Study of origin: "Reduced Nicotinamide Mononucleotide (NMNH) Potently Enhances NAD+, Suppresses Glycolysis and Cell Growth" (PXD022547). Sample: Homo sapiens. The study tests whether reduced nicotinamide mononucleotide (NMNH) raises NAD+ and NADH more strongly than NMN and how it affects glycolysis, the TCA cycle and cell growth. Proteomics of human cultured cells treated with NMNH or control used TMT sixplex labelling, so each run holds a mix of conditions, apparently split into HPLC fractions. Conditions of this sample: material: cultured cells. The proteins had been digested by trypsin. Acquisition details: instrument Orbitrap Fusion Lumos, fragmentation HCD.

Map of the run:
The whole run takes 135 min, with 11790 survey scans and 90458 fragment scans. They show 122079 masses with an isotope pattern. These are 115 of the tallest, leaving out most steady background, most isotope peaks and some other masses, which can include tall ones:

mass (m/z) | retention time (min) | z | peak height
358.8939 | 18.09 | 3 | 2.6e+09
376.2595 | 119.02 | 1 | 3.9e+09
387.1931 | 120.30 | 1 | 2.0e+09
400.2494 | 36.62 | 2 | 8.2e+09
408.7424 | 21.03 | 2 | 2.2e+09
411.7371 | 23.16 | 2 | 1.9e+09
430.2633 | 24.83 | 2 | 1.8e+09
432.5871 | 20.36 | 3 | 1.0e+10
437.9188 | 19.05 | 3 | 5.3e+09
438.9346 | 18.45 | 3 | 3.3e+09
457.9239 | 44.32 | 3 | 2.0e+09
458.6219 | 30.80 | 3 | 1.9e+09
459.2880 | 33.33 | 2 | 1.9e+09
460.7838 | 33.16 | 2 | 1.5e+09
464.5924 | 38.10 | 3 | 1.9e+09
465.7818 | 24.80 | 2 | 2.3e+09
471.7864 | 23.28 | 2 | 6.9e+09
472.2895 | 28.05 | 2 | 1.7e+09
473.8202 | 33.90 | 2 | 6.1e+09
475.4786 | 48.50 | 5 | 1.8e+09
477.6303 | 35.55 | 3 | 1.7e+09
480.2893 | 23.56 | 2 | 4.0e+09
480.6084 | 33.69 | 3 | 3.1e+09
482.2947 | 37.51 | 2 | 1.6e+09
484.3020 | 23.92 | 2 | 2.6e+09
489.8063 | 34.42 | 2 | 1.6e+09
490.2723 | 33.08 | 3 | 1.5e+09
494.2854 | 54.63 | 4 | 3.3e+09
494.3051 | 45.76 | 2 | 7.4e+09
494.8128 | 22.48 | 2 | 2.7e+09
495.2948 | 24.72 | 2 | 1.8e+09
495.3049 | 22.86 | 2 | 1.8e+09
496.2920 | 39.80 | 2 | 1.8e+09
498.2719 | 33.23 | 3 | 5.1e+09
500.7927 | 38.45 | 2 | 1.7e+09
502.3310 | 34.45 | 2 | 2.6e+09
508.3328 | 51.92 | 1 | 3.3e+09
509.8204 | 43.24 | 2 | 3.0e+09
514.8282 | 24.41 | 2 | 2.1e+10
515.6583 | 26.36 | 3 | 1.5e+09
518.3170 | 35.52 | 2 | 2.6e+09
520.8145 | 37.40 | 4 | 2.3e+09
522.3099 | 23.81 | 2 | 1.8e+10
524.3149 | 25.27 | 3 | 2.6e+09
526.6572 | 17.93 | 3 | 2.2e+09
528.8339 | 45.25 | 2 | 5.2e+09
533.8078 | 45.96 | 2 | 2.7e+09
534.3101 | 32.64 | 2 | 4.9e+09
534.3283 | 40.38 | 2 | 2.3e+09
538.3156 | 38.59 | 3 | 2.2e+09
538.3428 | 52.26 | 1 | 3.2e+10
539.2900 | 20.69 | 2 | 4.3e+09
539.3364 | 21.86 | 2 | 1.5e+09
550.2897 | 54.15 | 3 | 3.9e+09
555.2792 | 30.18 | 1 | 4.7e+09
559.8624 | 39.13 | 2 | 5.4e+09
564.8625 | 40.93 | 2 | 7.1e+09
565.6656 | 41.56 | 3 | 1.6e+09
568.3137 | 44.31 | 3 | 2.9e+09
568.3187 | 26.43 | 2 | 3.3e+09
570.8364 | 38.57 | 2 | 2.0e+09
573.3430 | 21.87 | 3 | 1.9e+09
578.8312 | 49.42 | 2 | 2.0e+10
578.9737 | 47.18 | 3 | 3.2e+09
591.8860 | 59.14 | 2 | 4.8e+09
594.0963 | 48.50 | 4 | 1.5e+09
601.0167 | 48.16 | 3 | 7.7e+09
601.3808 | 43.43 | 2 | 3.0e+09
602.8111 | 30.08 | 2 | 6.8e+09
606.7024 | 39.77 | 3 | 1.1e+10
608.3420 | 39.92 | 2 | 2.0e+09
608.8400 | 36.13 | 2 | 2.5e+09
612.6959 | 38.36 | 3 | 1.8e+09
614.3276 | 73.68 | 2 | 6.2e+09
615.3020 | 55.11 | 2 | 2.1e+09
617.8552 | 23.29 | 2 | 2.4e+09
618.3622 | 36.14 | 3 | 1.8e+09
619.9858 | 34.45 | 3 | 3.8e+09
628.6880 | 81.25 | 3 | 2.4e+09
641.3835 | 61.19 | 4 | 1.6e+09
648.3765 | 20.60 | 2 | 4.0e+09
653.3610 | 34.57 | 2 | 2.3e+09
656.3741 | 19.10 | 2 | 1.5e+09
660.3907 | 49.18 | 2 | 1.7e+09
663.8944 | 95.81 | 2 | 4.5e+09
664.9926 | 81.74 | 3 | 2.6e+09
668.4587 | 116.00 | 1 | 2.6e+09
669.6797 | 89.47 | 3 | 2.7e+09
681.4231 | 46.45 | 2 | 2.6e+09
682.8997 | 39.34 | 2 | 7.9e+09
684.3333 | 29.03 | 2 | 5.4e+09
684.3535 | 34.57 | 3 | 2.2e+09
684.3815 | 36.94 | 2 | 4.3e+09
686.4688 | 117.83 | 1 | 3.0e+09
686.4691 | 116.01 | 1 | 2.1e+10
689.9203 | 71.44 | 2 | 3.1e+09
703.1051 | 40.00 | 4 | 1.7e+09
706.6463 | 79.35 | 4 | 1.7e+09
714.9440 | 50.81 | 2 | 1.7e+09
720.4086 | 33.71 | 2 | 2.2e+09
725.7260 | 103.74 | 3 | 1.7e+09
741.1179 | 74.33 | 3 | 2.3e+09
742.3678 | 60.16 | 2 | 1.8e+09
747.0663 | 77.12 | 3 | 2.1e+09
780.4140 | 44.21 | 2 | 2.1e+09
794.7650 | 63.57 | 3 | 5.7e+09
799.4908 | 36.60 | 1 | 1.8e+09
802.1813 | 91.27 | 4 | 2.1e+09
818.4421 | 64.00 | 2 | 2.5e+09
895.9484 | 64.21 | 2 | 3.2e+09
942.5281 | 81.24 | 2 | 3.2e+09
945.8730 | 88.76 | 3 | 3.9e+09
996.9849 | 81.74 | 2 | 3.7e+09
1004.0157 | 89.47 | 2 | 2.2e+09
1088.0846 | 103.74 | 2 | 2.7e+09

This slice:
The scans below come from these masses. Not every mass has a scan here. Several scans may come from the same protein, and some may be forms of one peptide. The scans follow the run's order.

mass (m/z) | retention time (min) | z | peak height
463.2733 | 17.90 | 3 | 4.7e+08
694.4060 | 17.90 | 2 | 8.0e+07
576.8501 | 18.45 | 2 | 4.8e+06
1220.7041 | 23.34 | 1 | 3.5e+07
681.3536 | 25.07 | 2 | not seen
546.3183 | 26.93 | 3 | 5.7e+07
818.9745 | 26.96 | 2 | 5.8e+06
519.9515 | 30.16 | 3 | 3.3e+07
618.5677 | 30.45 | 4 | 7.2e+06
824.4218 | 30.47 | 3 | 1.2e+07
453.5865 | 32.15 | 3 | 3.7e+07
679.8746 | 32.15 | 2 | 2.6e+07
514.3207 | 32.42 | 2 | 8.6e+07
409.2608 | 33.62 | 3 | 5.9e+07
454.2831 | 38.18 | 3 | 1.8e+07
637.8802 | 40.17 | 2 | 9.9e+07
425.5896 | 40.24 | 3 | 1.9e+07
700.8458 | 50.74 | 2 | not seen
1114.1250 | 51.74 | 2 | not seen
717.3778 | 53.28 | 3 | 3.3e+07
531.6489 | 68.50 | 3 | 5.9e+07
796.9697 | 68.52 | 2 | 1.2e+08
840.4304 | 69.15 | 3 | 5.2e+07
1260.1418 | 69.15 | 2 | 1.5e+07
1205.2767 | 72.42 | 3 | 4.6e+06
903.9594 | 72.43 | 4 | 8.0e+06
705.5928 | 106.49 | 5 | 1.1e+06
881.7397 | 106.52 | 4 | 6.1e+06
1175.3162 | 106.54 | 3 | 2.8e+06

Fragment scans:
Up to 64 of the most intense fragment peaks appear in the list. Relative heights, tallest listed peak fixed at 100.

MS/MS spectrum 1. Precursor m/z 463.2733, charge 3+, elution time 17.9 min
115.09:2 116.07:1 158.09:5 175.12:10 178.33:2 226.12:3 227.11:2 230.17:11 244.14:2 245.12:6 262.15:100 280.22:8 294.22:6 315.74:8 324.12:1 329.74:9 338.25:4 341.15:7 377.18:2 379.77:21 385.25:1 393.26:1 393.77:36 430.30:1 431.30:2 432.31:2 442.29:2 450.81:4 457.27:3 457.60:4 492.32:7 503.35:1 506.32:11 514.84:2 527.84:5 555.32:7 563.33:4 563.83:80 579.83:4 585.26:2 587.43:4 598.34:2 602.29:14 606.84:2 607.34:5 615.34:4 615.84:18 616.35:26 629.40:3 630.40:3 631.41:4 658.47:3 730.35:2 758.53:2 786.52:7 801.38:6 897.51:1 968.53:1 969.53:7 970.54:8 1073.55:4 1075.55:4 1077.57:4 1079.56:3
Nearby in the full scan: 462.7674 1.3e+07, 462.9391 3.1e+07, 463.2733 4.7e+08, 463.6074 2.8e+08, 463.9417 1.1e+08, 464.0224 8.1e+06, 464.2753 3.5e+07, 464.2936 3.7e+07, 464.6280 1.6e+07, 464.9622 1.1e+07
Candidate: (+229.16)-K(+229.16)AQPQDSR - 99%
Source protein: Splicing factor 3B subunit 2 (SF3B2, Q13435)
Peaks accounted for:
175.12 → y1
262.15 → y2
377.18 → y3
602.29 → y5
730.35 → y6
801.38 → y7
587.43 → b1
294.22 → b1 2+
658.47 → b2
329.74 → b2 2+
786.52 → b3
393.77 → b3 2+
442.29 → b4 2+
506.32 → b5 2+
563.83 → b6 2+
158.09 → y1-NH3
244.14 → y2-H2O
245.12 → y2-NH3
585.26 → y5-NH3
385.25 → b3-NH3 2+
555.32 → b6-NH3 2+
598.34 → b7-H2O 2+
758.53 → a3
457.27 → p-H2O 3+
457.60 → p-NH3 3+
226.12 → int(QP)
341.15 → int(PQD)
230.17 → intact tag

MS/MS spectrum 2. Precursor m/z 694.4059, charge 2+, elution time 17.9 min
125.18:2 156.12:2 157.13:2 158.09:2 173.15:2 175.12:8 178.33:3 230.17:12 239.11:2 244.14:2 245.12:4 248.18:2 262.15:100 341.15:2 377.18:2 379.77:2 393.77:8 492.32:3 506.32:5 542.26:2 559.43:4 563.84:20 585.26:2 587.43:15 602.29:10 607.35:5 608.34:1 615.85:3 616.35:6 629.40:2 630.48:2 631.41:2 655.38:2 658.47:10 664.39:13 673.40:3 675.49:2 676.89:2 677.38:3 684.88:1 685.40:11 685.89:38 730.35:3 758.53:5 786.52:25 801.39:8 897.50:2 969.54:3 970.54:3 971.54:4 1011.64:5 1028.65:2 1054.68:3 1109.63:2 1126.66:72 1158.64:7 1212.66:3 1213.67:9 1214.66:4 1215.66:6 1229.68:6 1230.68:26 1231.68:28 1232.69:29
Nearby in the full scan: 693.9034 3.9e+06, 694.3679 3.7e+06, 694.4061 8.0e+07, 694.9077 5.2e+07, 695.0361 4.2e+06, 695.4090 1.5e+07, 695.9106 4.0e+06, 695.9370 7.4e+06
The same neutral mass as scan 1, at another charge and at about the same time. Recurring here: that scan's b5 2+, b6 2+, y1, y2, y3, y5, y6 and y7.
Candidate: (+229.16)-K(+229.16)AQPQDSR - 99%
Source protein: Splicing factor 3B subunit 2 (SF3B2, Q13435)
Peaks accounted for:
175.12 → y1
262.15 → y2
377.18 → y3
602.29 → y5
730.35 → y6
801.39 → y7
587.43 → b1
658.47 → b2
786.52 → b3
1011.64 → b5
506.32 → b5 2+
1126.66 → b6
563.84 → b6 2+
607.35 → b7 2+
158.09 → y1-NH3
244.14 → y2-H2O
245.12 → y2-NH3
585.26 → y5-NH3
1109.63 → b6-NH3
559.43 → a1
630.48 → a2
758.53 → a3
685.40 → p-H2O 2+
685.89 → p-NH3 2+
341.15 → int(PQD)
230.17 → intact tag

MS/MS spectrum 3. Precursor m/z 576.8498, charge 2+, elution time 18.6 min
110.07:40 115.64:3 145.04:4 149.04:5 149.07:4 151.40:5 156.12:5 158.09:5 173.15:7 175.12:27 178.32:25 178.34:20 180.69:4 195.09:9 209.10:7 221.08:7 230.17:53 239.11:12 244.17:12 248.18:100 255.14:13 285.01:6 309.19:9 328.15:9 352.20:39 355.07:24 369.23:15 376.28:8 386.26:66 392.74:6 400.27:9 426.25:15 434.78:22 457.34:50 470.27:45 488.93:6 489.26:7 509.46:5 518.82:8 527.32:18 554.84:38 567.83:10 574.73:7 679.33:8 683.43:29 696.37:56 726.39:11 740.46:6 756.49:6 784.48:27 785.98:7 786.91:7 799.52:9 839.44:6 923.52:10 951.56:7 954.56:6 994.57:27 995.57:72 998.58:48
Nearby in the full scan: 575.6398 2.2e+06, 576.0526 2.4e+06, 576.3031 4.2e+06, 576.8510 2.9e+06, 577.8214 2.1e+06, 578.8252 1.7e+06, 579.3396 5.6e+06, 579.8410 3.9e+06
Candidate: VK(+229.16)PETPPR - 95%
Source protein: Serine/arginine repetitive matrix protein 2 (SRRM2, Q9UQ35)
Peaks accounted for:
175.12 → y1
369.23 → y3
470.27 → y4
696.37 → y6
527.32 → y7 2+
457.34 → b2
683.43 → b4
784.48 → b5
392.74 → b5 2+
158.09 → y1-NH3
255.14 → y2-NH3
352.20 → y3-NH3
328.15 → int(PET)
230.17 → intact tag

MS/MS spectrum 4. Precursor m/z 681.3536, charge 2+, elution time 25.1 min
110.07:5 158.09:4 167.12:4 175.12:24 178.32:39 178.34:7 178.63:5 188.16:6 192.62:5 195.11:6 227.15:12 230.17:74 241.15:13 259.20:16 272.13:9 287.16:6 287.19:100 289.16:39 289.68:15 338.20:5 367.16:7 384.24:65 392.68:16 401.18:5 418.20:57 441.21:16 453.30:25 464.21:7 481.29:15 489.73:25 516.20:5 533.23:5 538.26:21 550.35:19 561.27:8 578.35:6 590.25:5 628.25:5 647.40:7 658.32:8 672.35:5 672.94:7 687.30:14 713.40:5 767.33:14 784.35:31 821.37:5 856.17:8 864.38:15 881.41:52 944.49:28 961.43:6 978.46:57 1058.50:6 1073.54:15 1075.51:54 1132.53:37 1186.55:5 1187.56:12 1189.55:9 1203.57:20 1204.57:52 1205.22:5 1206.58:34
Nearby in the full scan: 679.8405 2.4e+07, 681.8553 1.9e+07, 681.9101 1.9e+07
Candidate: (+229.16)-GPPPPPGDENR - 99%
Source protein: Splicing factor 3B subunit 2 (SF3B2, Q13435)
Peaks accounted for:
175.12 → y1
289.16 → y2
418.20 → y3
533.23 → y4
590.25 → y5
687.30 → y6
784.35 → y7
392.68 → y7 2+
881.41 → y8
441.21 → y8 2+
978.46 → y9
489.73 → y9 2+
1075.51 → y10
538.26 → y10 2+
287.19 → b1
384.24 → b2
481.29 → b3
578.35 → b4
944.49 → b8
1073.54 → b9
158.09 → y1-NH3
272.13 → y2-NH3
401.18 → y3-NH3
516.20 → y4-NH3
767.33 → y7-NH3
864.38 → y8-NH3
961.43 → y9-NH3
259.20 → a1
453.30 → a3
550.35 → a4
672.35 → p-H2O 2+
167.12 → int(PP-CO)
195.11 → int(PP)
367.16 → int(PPGD)
464.21 → int(PPPGD)
561.27 → int(PPPPGD)
230.17 → intact tag

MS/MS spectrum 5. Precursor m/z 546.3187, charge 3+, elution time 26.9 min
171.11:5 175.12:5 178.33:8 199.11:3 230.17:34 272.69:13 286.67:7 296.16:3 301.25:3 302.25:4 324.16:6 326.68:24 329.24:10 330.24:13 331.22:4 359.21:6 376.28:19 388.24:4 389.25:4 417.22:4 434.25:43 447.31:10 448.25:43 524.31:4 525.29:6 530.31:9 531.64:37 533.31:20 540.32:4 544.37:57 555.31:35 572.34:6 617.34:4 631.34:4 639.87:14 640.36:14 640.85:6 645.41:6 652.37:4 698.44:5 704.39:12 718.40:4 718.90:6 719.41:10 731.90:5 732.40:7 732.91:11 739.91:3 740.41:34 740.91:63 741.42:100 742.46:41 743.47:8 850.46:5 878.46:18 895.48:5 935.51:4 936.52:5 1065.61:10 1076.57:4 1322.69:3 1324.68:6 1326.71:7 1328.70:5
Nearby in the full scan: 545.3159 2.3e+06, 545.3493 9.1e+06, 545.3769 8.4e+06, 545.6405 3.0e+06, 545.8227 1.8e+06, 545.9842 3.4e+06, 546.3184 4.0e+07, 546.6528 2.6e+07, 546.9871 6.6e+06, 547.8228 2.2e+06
Candidate: (+229.16)-EGRPPEPTPAK(+229.16) - 99%
Source protein: Serine/arginine repetitive matrix protein 2 (SRRM2, Q9UQ35)
Peaks accounted for:
376.28 → y1
447.31 → y2
544.37 → y3
272.69 → y3 2+
645.41 → y4
742.46 → y5
1065.61 → y8
533.31 → y8 2+
639.87 → y10 2+
359.21 → b1
572.34 → b3
286.67 → b3 2+
895.48 → b6
448.25 → b6 2+
631.34 → b10 2+
524.31 → y8-H2O 2+
555.31 → b3-NH3
652.37 → b4-NH3
326.68 → b4-NH3 2+
878.46 → b6-NH3
1076.57 → b8-NH3
331.22 → a1
388.24 → a2
540.32 → p-H2O 3+
171.11 → int(PT-CO)
199.11 → int(PT)
296.16 → int(PTP)
324.16 → int(PPE)
230.17 → intact tag

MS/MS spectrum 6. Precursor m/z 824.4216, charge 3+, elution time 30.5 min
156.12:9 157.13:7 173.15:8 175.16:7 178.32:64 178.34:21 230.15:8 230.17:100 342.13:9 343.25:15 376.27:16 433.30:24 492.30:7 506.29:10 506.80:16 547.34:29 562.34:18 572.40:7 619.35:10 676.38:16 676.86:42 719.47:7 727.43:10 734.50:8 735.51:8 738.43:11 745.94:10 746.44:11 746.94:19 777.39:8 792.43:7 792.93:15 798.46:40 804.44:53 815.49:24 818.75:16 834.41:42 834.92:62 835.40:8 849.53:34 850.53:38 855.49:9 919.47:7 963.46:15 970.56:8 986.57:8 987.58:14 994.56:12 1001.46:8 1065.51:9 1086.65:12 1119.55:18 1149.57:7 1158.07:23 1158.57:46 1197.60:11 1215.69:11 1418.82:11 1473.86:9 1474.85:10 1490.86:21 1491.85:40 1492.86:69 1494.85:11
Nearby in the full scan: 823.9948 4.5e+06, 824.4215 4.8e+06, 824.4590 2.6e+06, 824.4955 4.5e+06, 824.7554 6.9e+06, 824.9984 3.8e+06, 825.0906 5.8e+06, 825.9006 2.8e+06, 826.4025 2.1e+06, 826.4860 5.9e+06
Candidate: (+229.16)-LQQQQRPEDAEDGAEGGGK(+229.16) - 99%
Source protein: RNA cytosine C(5)-methyltransferase NSUN2 (NSUN2, Q08J23)
Peaks accounted for:
376.27 → y1
433.30 → y2
547.34 → y4
676.38 → y5
804.44 → y7
919.47 → y8
1119.55 → y10
343.25 → b1
727.43 → b4
855.49 → b5
506.29 → b6 2+
619.35 → b8 2+
676.86 → b9 2+
834.41 → b12 2+
994.56 → b6-NH3
818.75 → p-NH3 3+
342.13 → int(PED)
230.17 → intact tag
834.92 → b12 2+ isotope

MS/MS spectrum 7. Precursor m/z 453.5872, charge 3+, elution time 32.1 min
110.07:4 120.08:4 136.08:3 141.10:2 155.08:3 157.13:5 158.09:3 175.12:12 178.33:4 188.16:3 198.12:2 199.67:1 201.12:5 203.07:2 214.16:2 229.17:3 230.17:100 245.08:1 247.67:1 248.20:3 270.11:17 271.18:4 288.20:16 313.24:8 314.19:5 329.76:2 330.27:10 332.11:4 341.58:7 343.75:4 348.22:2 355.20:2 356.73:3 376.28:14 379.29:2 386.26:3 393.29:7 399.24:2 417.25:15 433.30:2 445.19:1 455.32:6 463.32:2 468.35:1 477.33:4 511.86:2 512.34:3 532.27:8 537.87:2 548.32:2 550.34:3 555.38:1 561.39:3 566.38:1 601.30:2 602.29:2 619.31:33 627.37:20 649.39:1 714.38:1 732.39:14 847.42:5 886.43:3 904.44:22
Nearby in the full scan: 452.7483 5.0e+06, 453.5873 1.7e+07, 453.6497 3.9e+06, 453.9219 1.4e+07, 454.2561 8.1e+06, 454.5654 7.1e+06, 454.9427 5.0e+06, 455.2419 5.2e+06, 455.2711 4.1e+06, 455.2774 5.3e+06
Candidate: K(+229.16)PGDLSDELR - 90% or (+229.16)-KPGDLSDELR - 5%
Source protein: Splicing factor 3B subunit 2 (SF3B2, Q13435)
Peaks accounted for (best match):
175.12 → y1
288.20 → y2
417.25 → y3
532.27 → y4
619.31 → y5
732.39 → y6
847.42 → y7
904.44 → y8
455.32 → b2
512.34 → b3
627.37 → b4
314.19 → b4 2+
158.09 → y1-NH3
271.18 → y2-NH3
399.24 → y3-H2O
601.30 → y5-H2O
602.29 → y5-NH3
714.38 → y6-H2O
886.43 → y8-H2O
247.67 → b3-H2O 2+
330.27 → a1
155.08 → int(PG)
201.12 → int(LS)
203.07 → int(SD)
245.08 → int(DE)
270.11 → int(PGD)
332.11 → int(SDE)
445.19 → int(LSDE)
230.17 → intact tag

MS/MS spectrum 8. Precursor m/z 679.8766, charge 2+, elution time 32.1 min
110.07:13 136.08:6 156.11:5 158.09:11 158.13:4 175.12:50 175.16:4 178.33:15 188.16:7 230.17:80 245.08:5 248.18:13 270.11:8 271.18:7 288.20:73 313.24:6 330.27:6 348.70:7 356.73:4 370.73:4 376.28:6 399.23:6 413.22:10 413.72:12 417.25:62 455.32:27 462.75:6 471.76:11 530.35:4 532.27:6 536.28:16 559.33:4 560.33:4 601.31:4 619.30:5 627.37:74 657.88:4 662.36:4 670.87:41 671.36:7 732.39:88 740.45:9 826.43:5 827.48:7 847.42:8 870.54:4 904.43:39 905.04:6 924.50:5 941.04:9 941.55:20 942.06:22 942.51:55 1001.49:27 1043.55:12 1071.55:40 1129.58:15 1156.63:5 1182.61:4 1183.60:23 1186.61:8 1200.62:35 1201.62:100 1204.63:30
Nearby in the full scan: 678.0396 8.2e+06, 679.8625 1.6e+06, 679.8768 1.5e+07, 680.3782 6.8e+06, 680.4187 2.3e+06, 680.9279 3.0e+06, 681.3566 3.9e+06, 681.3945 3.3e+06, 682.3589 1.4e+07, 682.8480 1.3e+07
The same neutral mass as scan 7, in a different charge state and at about the same time. Recurring here: scan 7's b4, y1, y2, y3, y4, y6, y7 and y8.
Candidate: K(+229.16)PGDLSDELR - 70% or (+229.16)-KPGDLSDELR - 25%
Source protein: Splicing factor 3B subunit 2 (SF3B2, Q13435)
Peaks accounted for (best match):
175.12 → y1
288.20 → y2
417.25 → y3
532.27 → y4
732.39 → y6
847.42 → y7
904.43 → y8
1001.49 → y9
455.32 → b2
627.37 → b4
740.45 → b5
370.73 → b5 2+
827.48 → b6
942.51 → b7
471.76 → b7 2+
1071.55 → b8
536.28 → b8 2+
158.09 → y1-NH3
271.18 → y2-NH3
399.23 → y3-H2O
924.50 → b7-H2O
462.75 → b7-H2O 2+
330.27 → a1
1043.55 → a8
670.87 → p-H2O 2+
671.36 → p-NH3 2+
245.08 → int(DE)
270.11 → int(PGD)
230.17 → intact tag

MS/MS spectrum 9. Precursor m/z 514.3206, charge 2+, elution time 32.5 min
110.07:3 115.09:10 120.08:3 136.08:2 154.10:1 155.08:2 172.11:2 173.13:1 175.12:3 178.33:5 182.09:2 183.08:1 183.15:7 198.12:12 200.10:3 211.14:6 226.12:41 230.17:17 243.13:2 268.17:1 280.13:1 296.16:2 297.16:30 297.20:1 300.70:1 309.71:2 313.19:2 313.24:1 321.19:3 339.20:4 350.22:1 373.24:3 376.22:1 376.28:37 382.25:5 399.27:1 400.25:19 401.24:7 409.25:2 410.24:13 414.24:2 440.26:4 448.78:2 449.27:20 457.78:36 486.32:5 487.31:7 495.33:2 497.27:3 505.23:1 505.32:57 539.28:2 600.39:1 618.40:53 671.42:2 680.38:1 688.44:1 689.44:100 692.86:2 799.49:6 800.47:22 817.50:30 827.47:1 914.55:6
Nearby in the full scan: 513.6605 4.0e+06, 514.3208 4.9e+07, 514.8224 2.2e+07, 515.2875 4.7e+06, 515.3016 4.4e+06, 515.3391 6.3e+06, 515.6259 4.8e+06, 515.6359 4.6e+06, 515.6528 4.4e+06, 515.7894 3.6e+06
Candidate: IPQALEK(+229.16) - 99%
Source protein: Splicing factor 3B subunit 2 (SF3B2, Q13435)
Peaks accounted for:
376.28 → y1
505.32 → y2
618.40 → y3
689.44 → y4
817.50 → y5
409.25 → y5 2+
914.55 → y6
457.78 → y6 2+
211.14 → b2
339.20 → b3
410.24 → b4
487.31 → y2-H2O
600.39 → y3-H2O
671.42 → y4-H2O
799.49 → y5-H2O
800.47 → y5-NH3
400.25 → y5-H2O 2+
448.78 → y6-H2O 2+
449.27 → y6-NH3 2+
321.19 → b3-H2O
183.15 → a2
382.25 → a4
172.11 → int(QA-CO)
198.12 → int(PQ-CO)
200.10 → int(QA)
226.12 → int(PQ)
243.13 → int(LE)
297.16 → int(PQA)
313.19 → int(QAL)
539.28 → int(PQALE)
230.17 → intact tag

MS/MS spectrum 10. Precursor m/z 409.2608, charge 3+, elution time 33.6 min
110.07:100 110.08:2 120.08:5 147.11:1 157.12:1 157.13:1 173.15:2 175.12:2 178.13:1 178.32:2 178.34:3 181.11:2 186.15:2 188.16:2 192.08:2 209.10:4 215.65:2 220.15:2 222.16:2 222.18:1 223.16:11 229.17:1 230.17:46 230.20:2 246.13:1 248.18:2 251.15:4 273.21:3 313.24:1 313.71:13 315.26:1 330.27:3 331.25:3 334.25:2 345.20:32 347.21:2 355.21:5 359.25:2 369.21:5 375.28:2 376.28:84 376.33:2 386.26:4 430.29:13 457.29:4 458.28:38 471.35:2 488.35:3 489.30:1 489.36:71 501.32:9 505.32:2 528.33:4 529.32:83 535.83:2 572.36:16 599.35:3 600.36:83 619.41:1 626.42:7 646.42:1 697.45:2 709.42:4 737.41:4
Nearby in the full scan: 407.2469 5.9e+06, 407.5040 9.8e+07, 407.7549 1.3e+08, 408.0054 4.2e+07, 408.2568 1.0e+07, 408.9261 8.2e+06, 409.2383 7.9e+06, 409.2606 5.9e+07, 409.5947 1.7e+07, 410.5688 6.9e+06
Candidate: (+229.16)-DIAAHIK(+229.16) - 90%
Source protein: Dynein light chain 1, cytoplasmic (DYNLL1, P63167)
Peaks accounted for:
376.28 → y1
489.36 → y2
626.42 → y3
313.71 → y3 2+
697.45 → y4
345.20 → b1
458.28 → b2
529.32 → b3
600.36 → b4
737.41 → b5
369.21 → b5 2+
359.25 → y1-NH3
471.35 → y2-H2O
430.29 → a2
501.32 → a3
572.36 → a4
709.42 → a5
181.11 → int(AH-CO)
209.10 → int(AH)
223.16 → int(HI-CO)
251.15 → int(HI)
110.07 → imm. H
230.17 → intact tag

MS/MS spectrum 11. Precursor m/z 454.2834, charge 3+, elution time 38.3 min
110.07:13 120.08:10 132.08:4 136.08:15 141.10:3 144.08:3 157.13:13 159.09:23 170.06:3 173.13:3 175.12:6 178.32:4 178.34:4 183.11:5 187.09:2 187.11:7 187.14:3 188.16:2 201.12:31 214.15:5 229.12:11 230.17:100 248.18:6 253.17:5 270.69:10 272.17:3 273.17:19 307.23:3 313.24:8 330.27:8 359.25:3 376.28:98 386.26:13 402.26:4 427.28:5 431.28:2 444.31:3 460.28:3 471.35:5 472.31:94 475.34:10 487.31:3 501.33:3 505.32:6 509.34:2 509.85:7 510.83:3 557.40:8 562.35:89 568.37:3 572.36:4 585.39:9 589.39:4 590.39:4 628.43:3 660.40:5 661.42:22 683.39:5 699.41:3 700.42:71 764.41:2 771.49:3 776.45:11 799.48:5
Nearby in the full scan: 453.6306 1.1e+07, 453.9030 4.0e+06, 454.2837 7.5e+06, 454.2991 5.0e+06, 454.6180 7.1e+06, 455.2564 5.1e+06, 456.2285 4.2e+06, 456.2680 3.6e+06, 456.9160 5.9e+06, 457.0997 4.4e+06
Candidate: K(+229.16)NIDVWK(+229.16) - 60% or (+229.16)-KNIDVWK(+229.16) - 15%
Source protein: RNA cytosine C(5)-methyltransferase NSUN2 (NSUN2, Q08J23), if the peptide is right
Peaks accounted for (best match):
376.28 → y1
562.35 → y2
661.42 → y3
776.45 → y4
472.31 → b2
585.39 → b3
700.42 → b4
799.48 → b5
359.25 → y1-NH3
273.17 → y2-NH3 2+
568.37 → b3-NH3
683.39 → b4-NH3
330.27 → a1
444.31 → a2
557.40 → a3
771.49 → a5
201.12 → int(ID-CO)
229.12 → int(ID)
159.09 → imm. W
230.17 → intact tag

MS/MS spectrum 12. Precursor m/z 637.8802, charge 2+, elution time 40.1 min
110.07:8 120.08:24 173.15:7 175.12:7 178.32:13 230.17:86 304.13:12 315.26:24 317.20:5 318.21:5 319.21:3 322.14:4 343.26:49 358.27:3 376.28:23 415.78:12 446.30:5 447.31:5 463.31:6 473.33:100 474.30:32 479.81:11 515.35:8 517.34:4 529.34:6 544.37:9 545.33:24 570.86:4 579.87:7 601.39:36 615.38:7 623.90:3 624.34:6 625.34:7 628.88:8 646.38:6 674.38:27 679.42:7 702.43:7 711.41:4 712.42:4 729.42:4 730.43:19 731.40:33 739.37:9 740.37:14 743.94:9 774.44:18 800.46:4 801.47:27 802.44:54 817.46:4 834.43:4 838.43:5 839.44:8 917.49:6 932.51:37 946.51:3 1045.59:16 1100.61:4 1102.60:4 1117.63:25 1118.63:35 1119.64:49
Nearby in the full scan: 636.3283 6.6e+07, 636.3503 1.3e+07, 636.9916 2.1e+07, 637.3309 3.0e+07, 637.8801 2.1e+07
Candidate: (+229.16)-LMAEGAPK(+229.16) - 99%
Source protein: Neural cell adhesion molecule L1 (L1CAM, P32004)
Peaks accounted for:
376.28 → y1
473.33 → y2
544.37 → y3
601.39 → y4
730.43 → y5
801.47 → y6
932.51 → y7
343.26 → b1
474.30 → b2
545.33 → b3
674.38 → b4
731.40 → b5
802.44 → b6
358.27 → y1-H2O
712.42 → y5-H2O
315.26 → a1
446.30 → a2
517.34 → a3
646.38 → a4
774.44 → a6
628.88 → p-H2O 2+
230.17 → intact tag

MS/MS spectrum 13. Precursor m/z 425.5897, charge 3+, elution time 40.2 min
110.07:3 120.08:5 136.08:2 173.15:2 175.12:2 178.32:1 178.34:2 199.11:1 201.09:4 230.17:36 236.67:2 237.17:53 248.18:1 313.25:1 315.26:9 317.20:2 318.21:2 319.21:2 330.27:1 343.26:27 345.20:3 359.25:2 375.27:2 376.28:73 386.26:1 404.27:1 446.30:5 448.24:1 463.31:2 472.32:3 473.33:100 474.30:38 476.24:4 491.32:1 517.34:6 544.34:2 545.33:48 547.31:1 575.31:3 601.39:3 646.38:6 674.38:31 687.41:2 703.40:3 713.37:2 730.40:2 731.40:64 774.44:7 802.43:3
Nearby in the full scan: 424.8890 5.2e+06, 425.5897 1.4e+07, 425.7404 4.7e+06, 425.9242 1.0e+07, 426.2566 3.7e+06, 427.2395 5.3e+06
The same neutral mass as scan 12, in a different charge state and at about the same time. Shared peaks include that scan's b2, b3, b4, b5, b6, y1, y2 and y4.
Candidate: (+229.16)-LMAEGAPK(+229.16) - 99%
Source protein: Neural cell adhesion molecule L1 (L1CAM, P32004)
Peaks accounted for:
376.28 → y1
473.33 → y2
237.17 → y2 2+
601.39 → y4
343.26 → b1
474.30 → b2
545.33 → b3
674.38 → b4
731.40 → b5
802.43 → b6
359.25 → y1-NH3
315.26 → a1
446.30 → a2
517.34 → a3
646.38 → a4
703.40 → a5
774.44 → a6
201.09 → int(AE)
230.17 → intact tag

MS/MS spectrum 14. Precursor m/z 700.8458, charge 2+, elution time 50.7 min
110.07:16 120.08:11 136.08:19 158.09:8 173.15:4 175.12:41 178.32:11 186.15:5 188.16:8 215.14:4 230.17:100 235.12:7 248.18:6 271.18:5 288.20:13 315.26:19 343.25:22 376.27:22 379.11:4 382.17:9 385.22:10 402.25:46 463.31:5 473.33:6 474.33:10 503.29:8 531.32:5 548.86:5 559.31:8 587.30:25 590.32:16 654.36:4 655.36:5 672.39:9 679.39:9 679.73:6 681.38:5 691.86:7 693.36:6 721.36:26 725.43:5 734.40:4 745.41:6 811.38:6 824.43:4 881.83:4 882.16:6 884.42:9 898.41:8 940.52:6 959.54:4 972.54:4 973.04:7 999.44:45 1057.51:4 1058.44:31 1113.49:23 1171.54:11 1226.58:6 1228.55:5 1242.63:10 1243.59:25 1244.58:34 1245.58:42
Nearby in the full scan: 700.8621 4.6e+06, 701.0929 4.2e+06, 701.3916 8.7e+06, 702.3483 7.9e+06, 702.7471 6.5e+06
Candidate: (+229.16)-IC(+57.02)SMYDNLR - 99%
Source protein: Protein PAT1 homolog 1 (PATL1, Q86TB9)
Peaks accounted for:
175.12 → y1
288.20 → y2
402.25 → y3
811.38 → y6
898.41 → y7
1058.44 → y8
343.25 → b1
503.29 → b2
590.32 → b3
721.36 → b4
884.42 → b5
999.44 → b6
1113.49 → b7
1226.58 → b8
158.09 → y1-NH3
271.18 → y2-NH3
385.22 → y3-NH3
315.26 → a1
693.36 → a4
136.08 → imm. Y
230.17 → intact tag

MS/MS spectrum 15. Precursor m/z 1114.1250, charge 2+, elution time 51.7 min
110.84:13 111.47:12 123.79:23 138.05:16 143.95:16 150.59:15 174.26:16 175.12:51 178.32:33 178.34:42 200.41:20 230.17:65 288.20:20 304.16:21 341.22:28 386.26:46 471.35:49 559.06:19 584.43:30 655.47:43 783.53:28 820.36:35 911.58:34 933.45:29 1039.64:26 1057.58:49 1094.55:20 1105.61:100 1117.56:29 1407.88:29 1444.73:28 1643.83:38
Candidate: LK(+229.16)LAQQQAALLMQQEER - 99%
Source protein: Splicing factor 3B subunit 2 (SF3B2, Q13435)
Peaks accounted for:
175.12 → y1
304.16 → y2
820.36 → y6
933.45 → y7
1117.56 → y9
1444.73 → y12
1643.83 → y14
1057.58 → y16 2+
471.35 → b2
584.43 → b3
655.47 → b4
783.53 → b5
911.58 → b6
1039.64 → b7
1407.88 → b11
1105.61 → p-NH3 2+
230.17 → intact tag

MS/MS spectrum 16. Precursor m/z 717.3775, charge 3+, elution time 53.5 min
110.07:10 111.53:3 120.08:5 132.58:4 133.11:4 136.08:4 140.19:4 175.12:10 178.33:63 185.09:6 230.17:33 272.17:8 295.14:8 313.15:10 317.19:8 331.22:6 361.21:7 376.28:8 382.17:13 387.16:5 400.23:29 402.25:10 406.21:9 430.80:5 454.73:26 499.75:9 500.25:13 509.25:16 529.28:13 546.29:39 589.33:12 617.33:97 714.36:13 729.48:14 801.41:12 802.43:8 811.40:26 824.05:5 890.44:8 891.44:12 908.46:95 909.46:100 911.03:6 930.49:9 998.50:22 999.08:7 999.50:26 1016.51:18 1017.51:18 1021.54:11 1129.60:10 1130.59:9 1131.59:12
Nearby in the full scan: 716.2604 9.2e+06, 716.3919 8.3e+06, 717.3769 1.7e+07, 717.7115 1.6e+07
Candidate: (+229.16)-MGQAPSQSLLPPAQDQPR - 99%
Source protein: Serine/arginine repetitive matrix protein 2 (SRRM2, Q9UQ35)
Peaks accounted for:
175.12 → y1
272.17 → y2
400.23 → y3
714.36 → y6
811.40 → y7
406.21 → y7 2+
908.46 → y8
454.73 → y8 2+
1021.54 → y9
361.21 → b1
546.29 → b3
617.33 → b4
801.41 → b6
1016.51 → b8
1129.60 → b9
890.44 → y8-H2O
891.44 → y8-NH3
998.50 → b8-H2O
589.33 → a4
185.09 → int(PS)
295.14 → int(PSQ-H2O)
313.15 → int(PSQ)
230.17 → intact tag
909.46 → y8 isotope
999.50 → b8-H2O isotope
1017.51 → b8 isotope

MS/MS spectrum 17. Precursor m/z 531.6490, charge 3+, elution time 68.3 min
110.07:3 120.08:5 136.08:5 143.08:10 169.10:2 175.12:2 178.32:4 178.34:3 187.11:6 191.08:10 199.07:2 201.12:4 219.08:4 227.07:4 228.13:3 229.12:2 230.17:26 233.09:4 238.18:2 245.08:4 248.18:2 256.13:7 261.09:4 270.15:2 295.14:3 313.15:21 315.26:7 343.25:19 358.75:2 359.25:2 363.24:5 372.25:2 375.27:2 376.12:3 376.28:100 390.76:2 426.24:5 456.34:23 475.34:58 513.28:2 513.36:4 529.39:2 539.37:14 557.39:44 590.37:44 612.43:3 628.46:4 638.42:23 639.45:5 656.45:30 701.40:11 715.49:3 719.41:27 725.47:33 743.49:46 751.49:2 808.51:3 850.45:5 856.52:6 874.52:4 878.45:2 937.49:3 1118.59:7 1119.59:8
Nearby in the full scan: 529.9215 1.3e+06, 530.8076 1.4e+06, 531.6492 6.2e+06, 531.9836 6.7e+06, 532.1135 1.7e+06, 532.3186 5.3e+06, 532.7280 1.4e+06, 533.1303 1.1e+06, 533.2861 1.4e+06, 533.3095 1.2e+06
Candidate: (+229.16)-IITVSMEDVK(+229.16) - 99%
Source protein: RNA cytosine C(5)-methyltransferase NSUN2 (NSUN2, Q08J23)
Peaks accounted for:
376.28 → y1
475.34 → y2
238.18 → y2 2+
590.37 → y3
719.41 → y4
850.45 → y5
937.49 → y6
343.25 → b1
456.34 → b2
557.39 → b3
656.45 → b4
743.49 → b5
874.52 → b6
1118.59 → b8
359.25 → y1-NH3
701.40 → y4-H2O
1119.59 → y8-H2O
539.37 → b3-H2O
725.47 → b5-H2O
856.52 → b6-H2O
315.26 → a1
529.39 → a3
628.46 → a4
715.49 → a5
169.10 → int(VS-H2O)
187.11 → int(VS)
191.08 → int(SM-CO)
201.12 → int(TV)
219.08 → int(SM)
227.07 → int(ED-H2O)
233.09 → int(ME-CO)
245.08 → int(ED)
261.09 → int(ME)
376.12 → int(MED)
230.17 → intact tag

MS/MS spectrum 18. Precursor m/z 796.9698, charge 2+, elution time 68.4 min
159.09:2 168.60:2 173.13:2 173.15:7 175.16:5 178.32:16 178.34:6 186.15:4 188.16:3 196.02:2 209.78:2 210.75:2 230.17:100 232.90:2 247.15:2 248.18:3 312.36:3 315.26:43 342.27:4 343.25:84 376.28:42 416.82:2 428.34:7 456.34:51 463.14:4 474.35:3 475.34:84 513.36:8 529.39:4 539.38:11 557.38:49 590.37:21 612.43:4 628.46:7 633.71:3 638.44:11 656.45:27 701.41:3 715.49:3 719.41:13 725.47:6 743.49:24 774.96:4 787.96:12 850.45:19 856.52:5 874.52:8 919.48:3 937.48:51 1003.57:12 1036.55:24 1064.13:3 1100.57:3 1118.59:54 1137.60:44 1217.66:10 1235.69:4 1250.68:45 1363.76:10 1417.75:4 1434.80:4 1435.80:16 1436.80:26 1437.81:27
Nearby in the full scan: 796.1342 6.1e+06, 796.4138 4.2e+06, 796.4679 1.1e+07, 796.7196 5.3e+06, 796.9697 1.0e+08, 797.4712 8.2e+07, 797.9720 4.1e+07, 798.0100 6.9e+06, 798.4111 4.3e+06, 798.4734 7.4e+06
The same neutral mass as scan 17, at another charge and at about the same time. The peaks in common include scan 17's b6, b8, y1, y2, y3, y4, y5 and y6.
Candidate: (+229.16)-IITVSMEDVK(+229.16) - 99%
Source protein: RNA cytosine C(5)-methyltransferase NSUN2 (NSUN2, Q08J23)
Peaks accounted for:
376.28 → y1
475.34 → y2
590.37 → y3
719.41 → y4
850.45 → y5
937.48 → y6
1036.55 → y7
1137.60 → y8
1250.68 → y9
343.25 → b1
456.34 → b2
557.38 → b3
656.45 → b4
743.49 → b5
874.52 → b6
1003.57 → b7
1118.59 → b8
1217.66 → b9
701.41 → y4-H2O
919.48 → y6-H2O
539.38 → b3-H2O
638.44 → b4-H2O
725.47 → b5-H2O
856.52 → b6-H2O
1100.57 → b8-H2O
315.26 → a1
428.34 → a2
529.39 → a3
628.46 → a4
715.49 → a5
787.96 → p-H2O 2+
230.17 → intact tag

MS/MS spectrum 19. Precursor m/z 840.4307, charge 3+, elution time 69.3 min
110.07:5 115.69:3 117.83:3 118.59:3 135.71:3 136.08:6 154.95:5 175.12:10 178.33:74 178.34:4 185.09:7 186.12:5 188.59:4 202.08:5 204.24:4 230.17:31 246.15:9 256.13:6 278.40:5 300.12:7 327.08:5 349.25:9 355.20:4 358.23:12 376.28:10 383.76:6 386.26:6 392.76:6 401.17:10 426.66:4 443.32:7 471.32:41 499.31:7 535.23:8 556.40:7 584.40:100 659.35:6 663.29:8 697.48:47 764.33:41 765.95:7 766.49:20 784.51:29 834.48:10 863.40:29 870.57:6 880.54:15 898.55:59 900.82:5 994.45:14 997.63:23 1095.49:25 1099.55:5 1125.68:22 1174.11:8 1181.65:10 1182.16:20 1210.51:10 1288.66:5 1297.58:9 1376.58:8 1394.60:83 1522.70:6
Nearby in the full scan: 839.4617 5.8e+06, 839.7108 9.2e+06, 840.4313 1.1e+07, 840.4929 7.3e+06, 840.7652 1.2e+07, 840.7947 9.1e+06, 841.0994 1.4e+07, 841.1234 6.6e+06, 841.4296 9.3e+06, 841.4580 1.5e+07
Candidate: (+229.16)-GALILSNVQPSDTMVTQC(+57.02)EAR - 99%
Source protein: Neural cell adhesion molecule L1 (L1CAM, P32004)
Peaks accounted for:
175.12 → y1
246.15 → y2
535.23 → y4
663.29 → y5
764.33 → y6
863.40 → y7
994.45 → y8
1095.49 → y9
1210.51 → y10
1394.60 → y12
358.23 → b2
471.32 → b3
584.40 → b4
697.48 → b5
784.51 → b6
898.55 → b7
997.63 → b8
1125.68 → b9
766.49 → b6-H2O
880.54 → b7-H2O
443.32 → a3
556.40 → a4
185.09 → int(PS)
300.12 → int(PSD)
401.17 → int(PSDT)
230.17 → intact tag

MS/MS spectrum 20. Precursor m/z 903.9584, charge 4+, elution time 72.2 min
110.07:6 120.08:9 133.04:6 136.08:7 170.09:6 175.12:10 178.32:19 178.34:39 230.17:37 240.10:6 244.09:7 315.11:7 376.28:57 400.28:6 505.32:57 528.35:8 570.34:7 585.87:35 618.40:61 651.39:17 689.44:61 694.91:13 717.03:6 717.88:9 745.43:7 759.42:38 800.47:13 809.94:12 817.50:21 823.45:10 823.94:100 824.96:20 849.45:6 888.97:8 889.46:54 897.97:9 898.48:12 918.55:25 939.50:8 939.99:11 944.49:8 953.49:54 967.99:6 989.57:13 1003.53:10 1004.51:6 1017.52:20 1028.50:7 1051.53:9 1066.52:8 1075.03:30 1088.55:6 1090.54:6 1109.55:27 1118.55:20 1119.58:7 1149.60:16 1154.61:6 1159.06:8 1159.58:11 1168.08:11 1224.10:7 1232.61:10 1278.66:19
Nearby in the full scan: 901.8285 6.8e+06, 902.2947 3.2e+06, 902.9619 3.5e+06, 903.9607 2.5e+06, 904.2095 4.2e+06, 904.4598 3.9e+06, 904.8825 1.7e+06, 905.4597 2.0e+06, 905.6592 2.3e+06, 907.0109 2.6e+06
Candidate: (+229.16)-AVIK(+229.16)NADMSEEMQQDSVEC(+57.02)ATQALEK(+229.16) - 99%
Source protein: Dynein light chain 1, cytoplasmic (DYNLL1, P63167)
Peaks accounted for:
376.28 → y1
505.32 → y2
618.40 → y3
689.44 → y4
817.50 → y5
918.55 → y6
1149.60 → y8
1278.66 → y9
400.28 → b2
528.35 → b6 2+
585.87 → b7 2+
651.39 → b8 2+
694.91 → b9 2+
759.42 → b10 2+
823.94 → b11 2+
889.46 → b12 2+
953.49 → b13 2+
1017.52 → b14 2+
1075.03 → b15 2+
1118.55 → b16 2+
1168.08 → b17 2+
1232.61 → b18 2+
800.47 → y5-NH3
944.49 → b13-H2O 2+
1066.52 → b15-NH3 2+
1109.55 → b16-H2O 2+
1159.58 → b17-NH3 2+
1224.10 → b18-NH3 2+
244.09 → int(QD)
133.04 → imm. C(cam)
230.17 → intact tag

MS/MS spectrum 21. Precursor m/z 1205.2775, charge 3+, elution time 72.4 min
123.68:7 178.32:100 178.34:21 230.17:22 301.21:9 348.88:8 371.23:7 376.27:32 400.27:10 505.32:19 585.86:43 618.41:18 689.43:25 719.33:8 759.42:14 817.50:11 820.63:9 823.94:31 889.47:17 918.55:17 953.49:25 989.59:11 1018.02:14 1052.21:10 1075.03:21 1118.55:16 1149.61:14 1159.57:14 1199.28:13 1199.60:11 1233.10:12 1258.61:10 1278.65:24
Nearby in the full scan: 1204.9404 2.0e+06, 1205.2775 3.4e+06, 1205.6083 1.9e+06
Candidate: (+229.16)-AVIK(+229.16)NADMSEEMQQDSVEC(+57.02)ATQALEK(+229.16) at M+1 - 99%
Source protein: Dynein light chain 1, cytoplasmic (DYNLL1, P63167)
Peaks accounted for:
376.27 → y1
505.32 → y2
618.41 → y3
689.43 → y4
817.50 → y5
918.55 → y6
989.59 → y7
1149.61 → y8
1278.65 → y9
301.21 → b1
400.27 → b2
585.86 → b7 2+
759.42 → b10 2+
823.94 → b11 2+
889.47 → b12 2+
953.49 → b13 2+
1075.03 → b15 2+
1118.55 → b16 2+
1159.57 → b17-NH3 2+
1199.28 → p-NH3 3+
230.17 → intact tag

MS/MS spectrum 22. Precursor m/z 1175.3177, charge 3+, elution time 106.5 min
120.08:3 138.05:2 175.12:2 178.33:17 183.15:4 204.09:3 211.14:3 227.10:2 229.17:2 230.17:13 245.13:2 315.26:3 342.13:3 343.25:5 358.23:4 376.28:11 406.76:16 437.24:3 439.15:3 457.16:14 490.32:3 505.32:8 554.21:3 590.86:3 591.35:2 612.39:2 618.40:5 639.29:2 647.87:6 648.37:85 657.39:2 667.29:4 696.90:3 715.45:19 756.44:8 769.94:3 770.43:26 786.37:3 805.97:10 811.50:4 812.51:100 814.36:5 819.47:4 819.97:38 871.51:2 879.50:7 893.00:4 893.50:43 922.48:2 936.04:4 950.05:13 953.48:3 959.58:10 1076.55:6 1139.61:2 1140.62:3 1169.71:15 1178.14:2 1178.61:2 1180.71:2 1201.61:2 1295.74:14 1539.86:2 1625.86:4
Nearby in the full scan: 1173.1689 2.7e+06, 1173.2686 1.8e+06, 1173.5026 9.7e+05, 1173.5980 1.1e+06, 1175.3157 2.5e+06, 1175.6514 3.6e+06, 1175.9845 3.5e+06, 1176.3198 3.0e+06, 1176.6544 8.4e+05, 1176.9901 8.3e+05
Candidate: (+229.16)-LFGFK(+229.16)EDPFVFIPEDDPLFPPIEK(+229.16) - 99%
Source protein: RNA cytosine C(5)-methyltransferase NSUN2 (NSUN2, Q08J23)
Peaks accounted for:
376.28 → y1
505.32 → y2
618.40 → y3
715.45 → y4
358.23 → y4 2+
812.51 → y5
406.76 → y5 2+
959.58 → y6
1169.71 → y8
1625.86 → y12
343.25 → b1
490.32 → b2
1180.71 → b6
590.86 → b6 2+
1295.74 → b7
648.37 → b7 2+
696.90 → b8 2+
1539.86 → b9
770.43 → b9 2+
819.97 → b10 2+
893.50 → b11 2+
950.05 → b12 2+
315.26 → a1
183.15 → int(IP-CO)
211.14 → int(IP)
227.10 → int(PE)
245.13 → int(PF)
342.13 → int(EDP)
437.24 → int(PPIE)
457.16 → int(PEDD)
554.21 → int(PEDDP)
667.29 → int(PEDDPL)
120.08 → imm. F
230.17 → intact tag

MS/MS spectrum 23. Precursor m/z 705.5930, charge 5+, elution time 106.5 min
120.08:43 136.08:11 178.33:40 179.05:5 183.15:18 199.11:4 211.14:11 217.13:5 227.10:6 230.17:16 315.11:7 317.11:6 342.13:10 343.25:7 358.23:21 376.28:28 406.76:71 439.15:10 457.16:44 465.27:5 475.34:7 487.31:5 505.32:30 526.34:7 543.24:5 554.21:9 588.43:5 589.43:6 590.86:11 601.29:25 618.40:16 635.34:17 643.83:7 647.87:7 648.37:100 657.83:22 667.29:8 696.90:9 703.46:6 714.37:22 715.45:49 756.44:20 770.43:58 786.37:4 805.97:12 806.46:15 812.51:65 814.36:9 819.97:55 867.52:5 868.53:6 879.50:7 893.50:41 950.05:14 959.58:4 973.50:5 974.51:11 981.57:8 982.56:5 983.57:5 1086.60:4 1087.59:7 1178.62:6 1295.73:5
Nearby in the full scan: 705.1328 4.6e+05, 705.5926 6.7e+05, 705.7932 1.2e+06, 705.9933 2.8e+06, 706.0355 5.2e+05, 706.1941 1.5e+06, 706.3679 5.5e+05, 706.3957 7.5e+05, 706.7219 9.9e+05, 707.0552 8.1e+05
Same neutral mass as scan 22, in a different charge state and at about the same time. Shared peaks include that scan's y1, y2, y3, y4, y4 2+, y5, y5 2+ and y6.
Candidate: (+229.16)-LFGFK(+229.16)EDPFVFIPEDDPLFPPIEK(+229.16) - 99%
Source protein: RNA cytosine C(5)-methyltransferase NSUN2 (NSUN2, Q08J23)
Peaks accounted for:
376.28 → y1
505.32 → y2
618.40 → y3
715.45 → y4
358.23 → y4 2+
812.51 → y5
406.76 → y5 2+
959.58 → y6
343.25 → b1
526.34 → b5 2+
590.86 → b6 2+
1295.73 → b7
648.37 → b7 2+
696.90 → b8 2+
770.43 → b9 2+
819.97 → b10 2+
893.50 → b11 2+
950.05 → b12 2+
487.31 → y2-H2O
183.15 → int(IP-CO)
199.11 → int(PE-CO)
211.14 → int(IP)
227.10 → int(PE)
342.13 → int(EDP)
457.16 → int(PEDD)
554.21 → int(PEDDP)
667.29 → int(PEDDPL)
120.08 → imm. F
230.17 → intact tag

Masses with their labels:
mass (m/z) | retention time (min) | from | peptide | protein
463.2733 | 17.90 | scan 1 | (+229.16)-K(+229.16)AQPQDSR | SF3B2
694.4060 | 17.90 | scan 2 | (+229.16)-K(+229.16)AQPQDSR | SF3B2
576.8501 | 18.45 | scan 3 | VK(+229.16)PETPPR | SRRM2
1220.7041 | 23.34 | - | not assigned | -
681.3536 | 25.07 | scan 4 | (+229.16)-GPPPPPGDENR | SF3B2
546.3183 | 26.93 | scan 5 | (+229.16)-EGRPPEPTPAK(+229.16) | SRRM2
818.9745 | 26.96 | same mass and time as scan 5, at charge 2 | (+229.16)-EGRPPEPTPAK(+229.16) | SRRM2
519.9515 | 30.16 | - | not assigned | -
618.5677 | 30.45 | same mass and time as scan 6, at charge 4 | (+229.16)-LQQQQRPEDAEDGAEGGGK(+229.16) | NSUN2
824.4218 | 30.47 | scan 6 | (+229.16)-LQQQQRPEDAEDGAEGGGK(+229.16) | NSUN2
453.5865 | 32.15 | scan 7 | K(+229.16)PGDLSDELR (site uncertain) | SF3B2
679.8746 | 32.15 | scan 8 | K(+229.16)PGDLSDELR (site uncertain) | SF3B2
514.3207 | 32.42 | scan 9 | IPQALEK(+229.16) | SF3B2
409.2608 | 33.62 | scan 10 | (+229.16)-DIAAHIK(+229.16) | DYNLL1
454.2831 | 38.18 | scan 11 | K(+229.16)NIDVWK(+229.16) (uncertain) | NSUN2, if the peptide is right
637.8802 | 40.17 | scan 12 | (+229.16)-LMAEGAPK(+229.16) | L1CAM
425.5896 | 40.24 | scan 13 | (+229.16)-LMAEGAPK(+229.16) | L1CAM
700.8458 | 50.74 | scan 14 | (+229.16)-IC(+57.02)SMYDNLR | PATL1
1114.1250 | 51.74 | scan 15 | LK(+229.16)LAQQQAALLMQQEER | SF3B2
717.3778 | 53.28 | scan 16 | (+229.16)-MGQAPSQSLLPPAQDQPR | SRRM2
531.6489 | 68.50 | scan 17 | (+229.16)-IITVSMEDVK(+229.16) | NSUN2
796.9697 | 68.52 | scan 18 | (+229.16)-IITVSMEDVK(+229.16) | NSUN2
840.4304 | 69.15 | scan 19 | (+229.16)-GALILSNVQPSDTMVTQC(+57.02)EAR | L1CAM
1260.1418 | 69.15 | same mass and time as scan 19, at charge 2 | (+229.16)-GALILSNVQPSDTMVTQC(+57.02)EAR | L1CAM
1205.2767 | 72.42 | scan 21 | (+229.16)-AVIK(+229.16)NADMSEEMQQDSVEC(+57.02)ATQALEK(+229.16) at M+1 | DYNLL1
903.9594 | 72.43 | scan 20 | (+229.16)-AVIK(+229.16)NADMSEEMQQDSVEC(+57.02)ATQALEK(+229.16) | DYNLL1
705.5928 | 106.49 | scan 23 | (+229.16)-LFGFK(+229.16)EDPFVFIPEDDPLFPPIEK(+229.16) | NSUN2
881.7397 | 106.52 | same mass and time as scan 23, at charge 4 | (+229.16)-LFGFK(+229.16)EDPFVFIPEDDPLFPPIEK(+229.16) | NSUN2
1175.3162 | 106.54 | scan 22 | (+229.16)-LFGFK(+229.16)EDPFVFIPEDDPLFPPIEK(+229.16) | NSUN2

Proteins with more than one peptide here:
- Scans 1, 2, 4, 7, 8, 9 and 15: 5 peptides of Splicing factor 3B subunit 2 (SF3B2, Q13435). These scans cover residues 147-163, 248-258, 269-275, 605-614 and 877-884 of its 895 residues.
- Scans 3, 5 and 16: 3 peptides of Serine/arginine repetitive matrix protein 2 (SRRM2, Q9UQ35). These scans cover residues 979-986, 2431-2448 and 2592-2602 of its 2752 residues.
- Scans 6, 17, 18, 22 and 23: 3 peptides of RNA cytosine C(5)-methyltransferase NSUN2 (NSUN2, Q08J23). These scans cover residues 10-28, 512-535 and 619-628 of its 767 residues. Scan 11 may belong here too.
- Scans 10, 20 and 21: 2 peptides of Dynein light chain 1, cytoplasmic (DYNLL1, P63167). These scans cover residues 6-31 and 37-43 of its 89 residues.
- Scans 12, 13 and 19: 2 peptides of Neural cell adhesion molecule L1 (L1CAM, P32004). These scans cover residues 130-137 and 387-407 of its 1257 residues.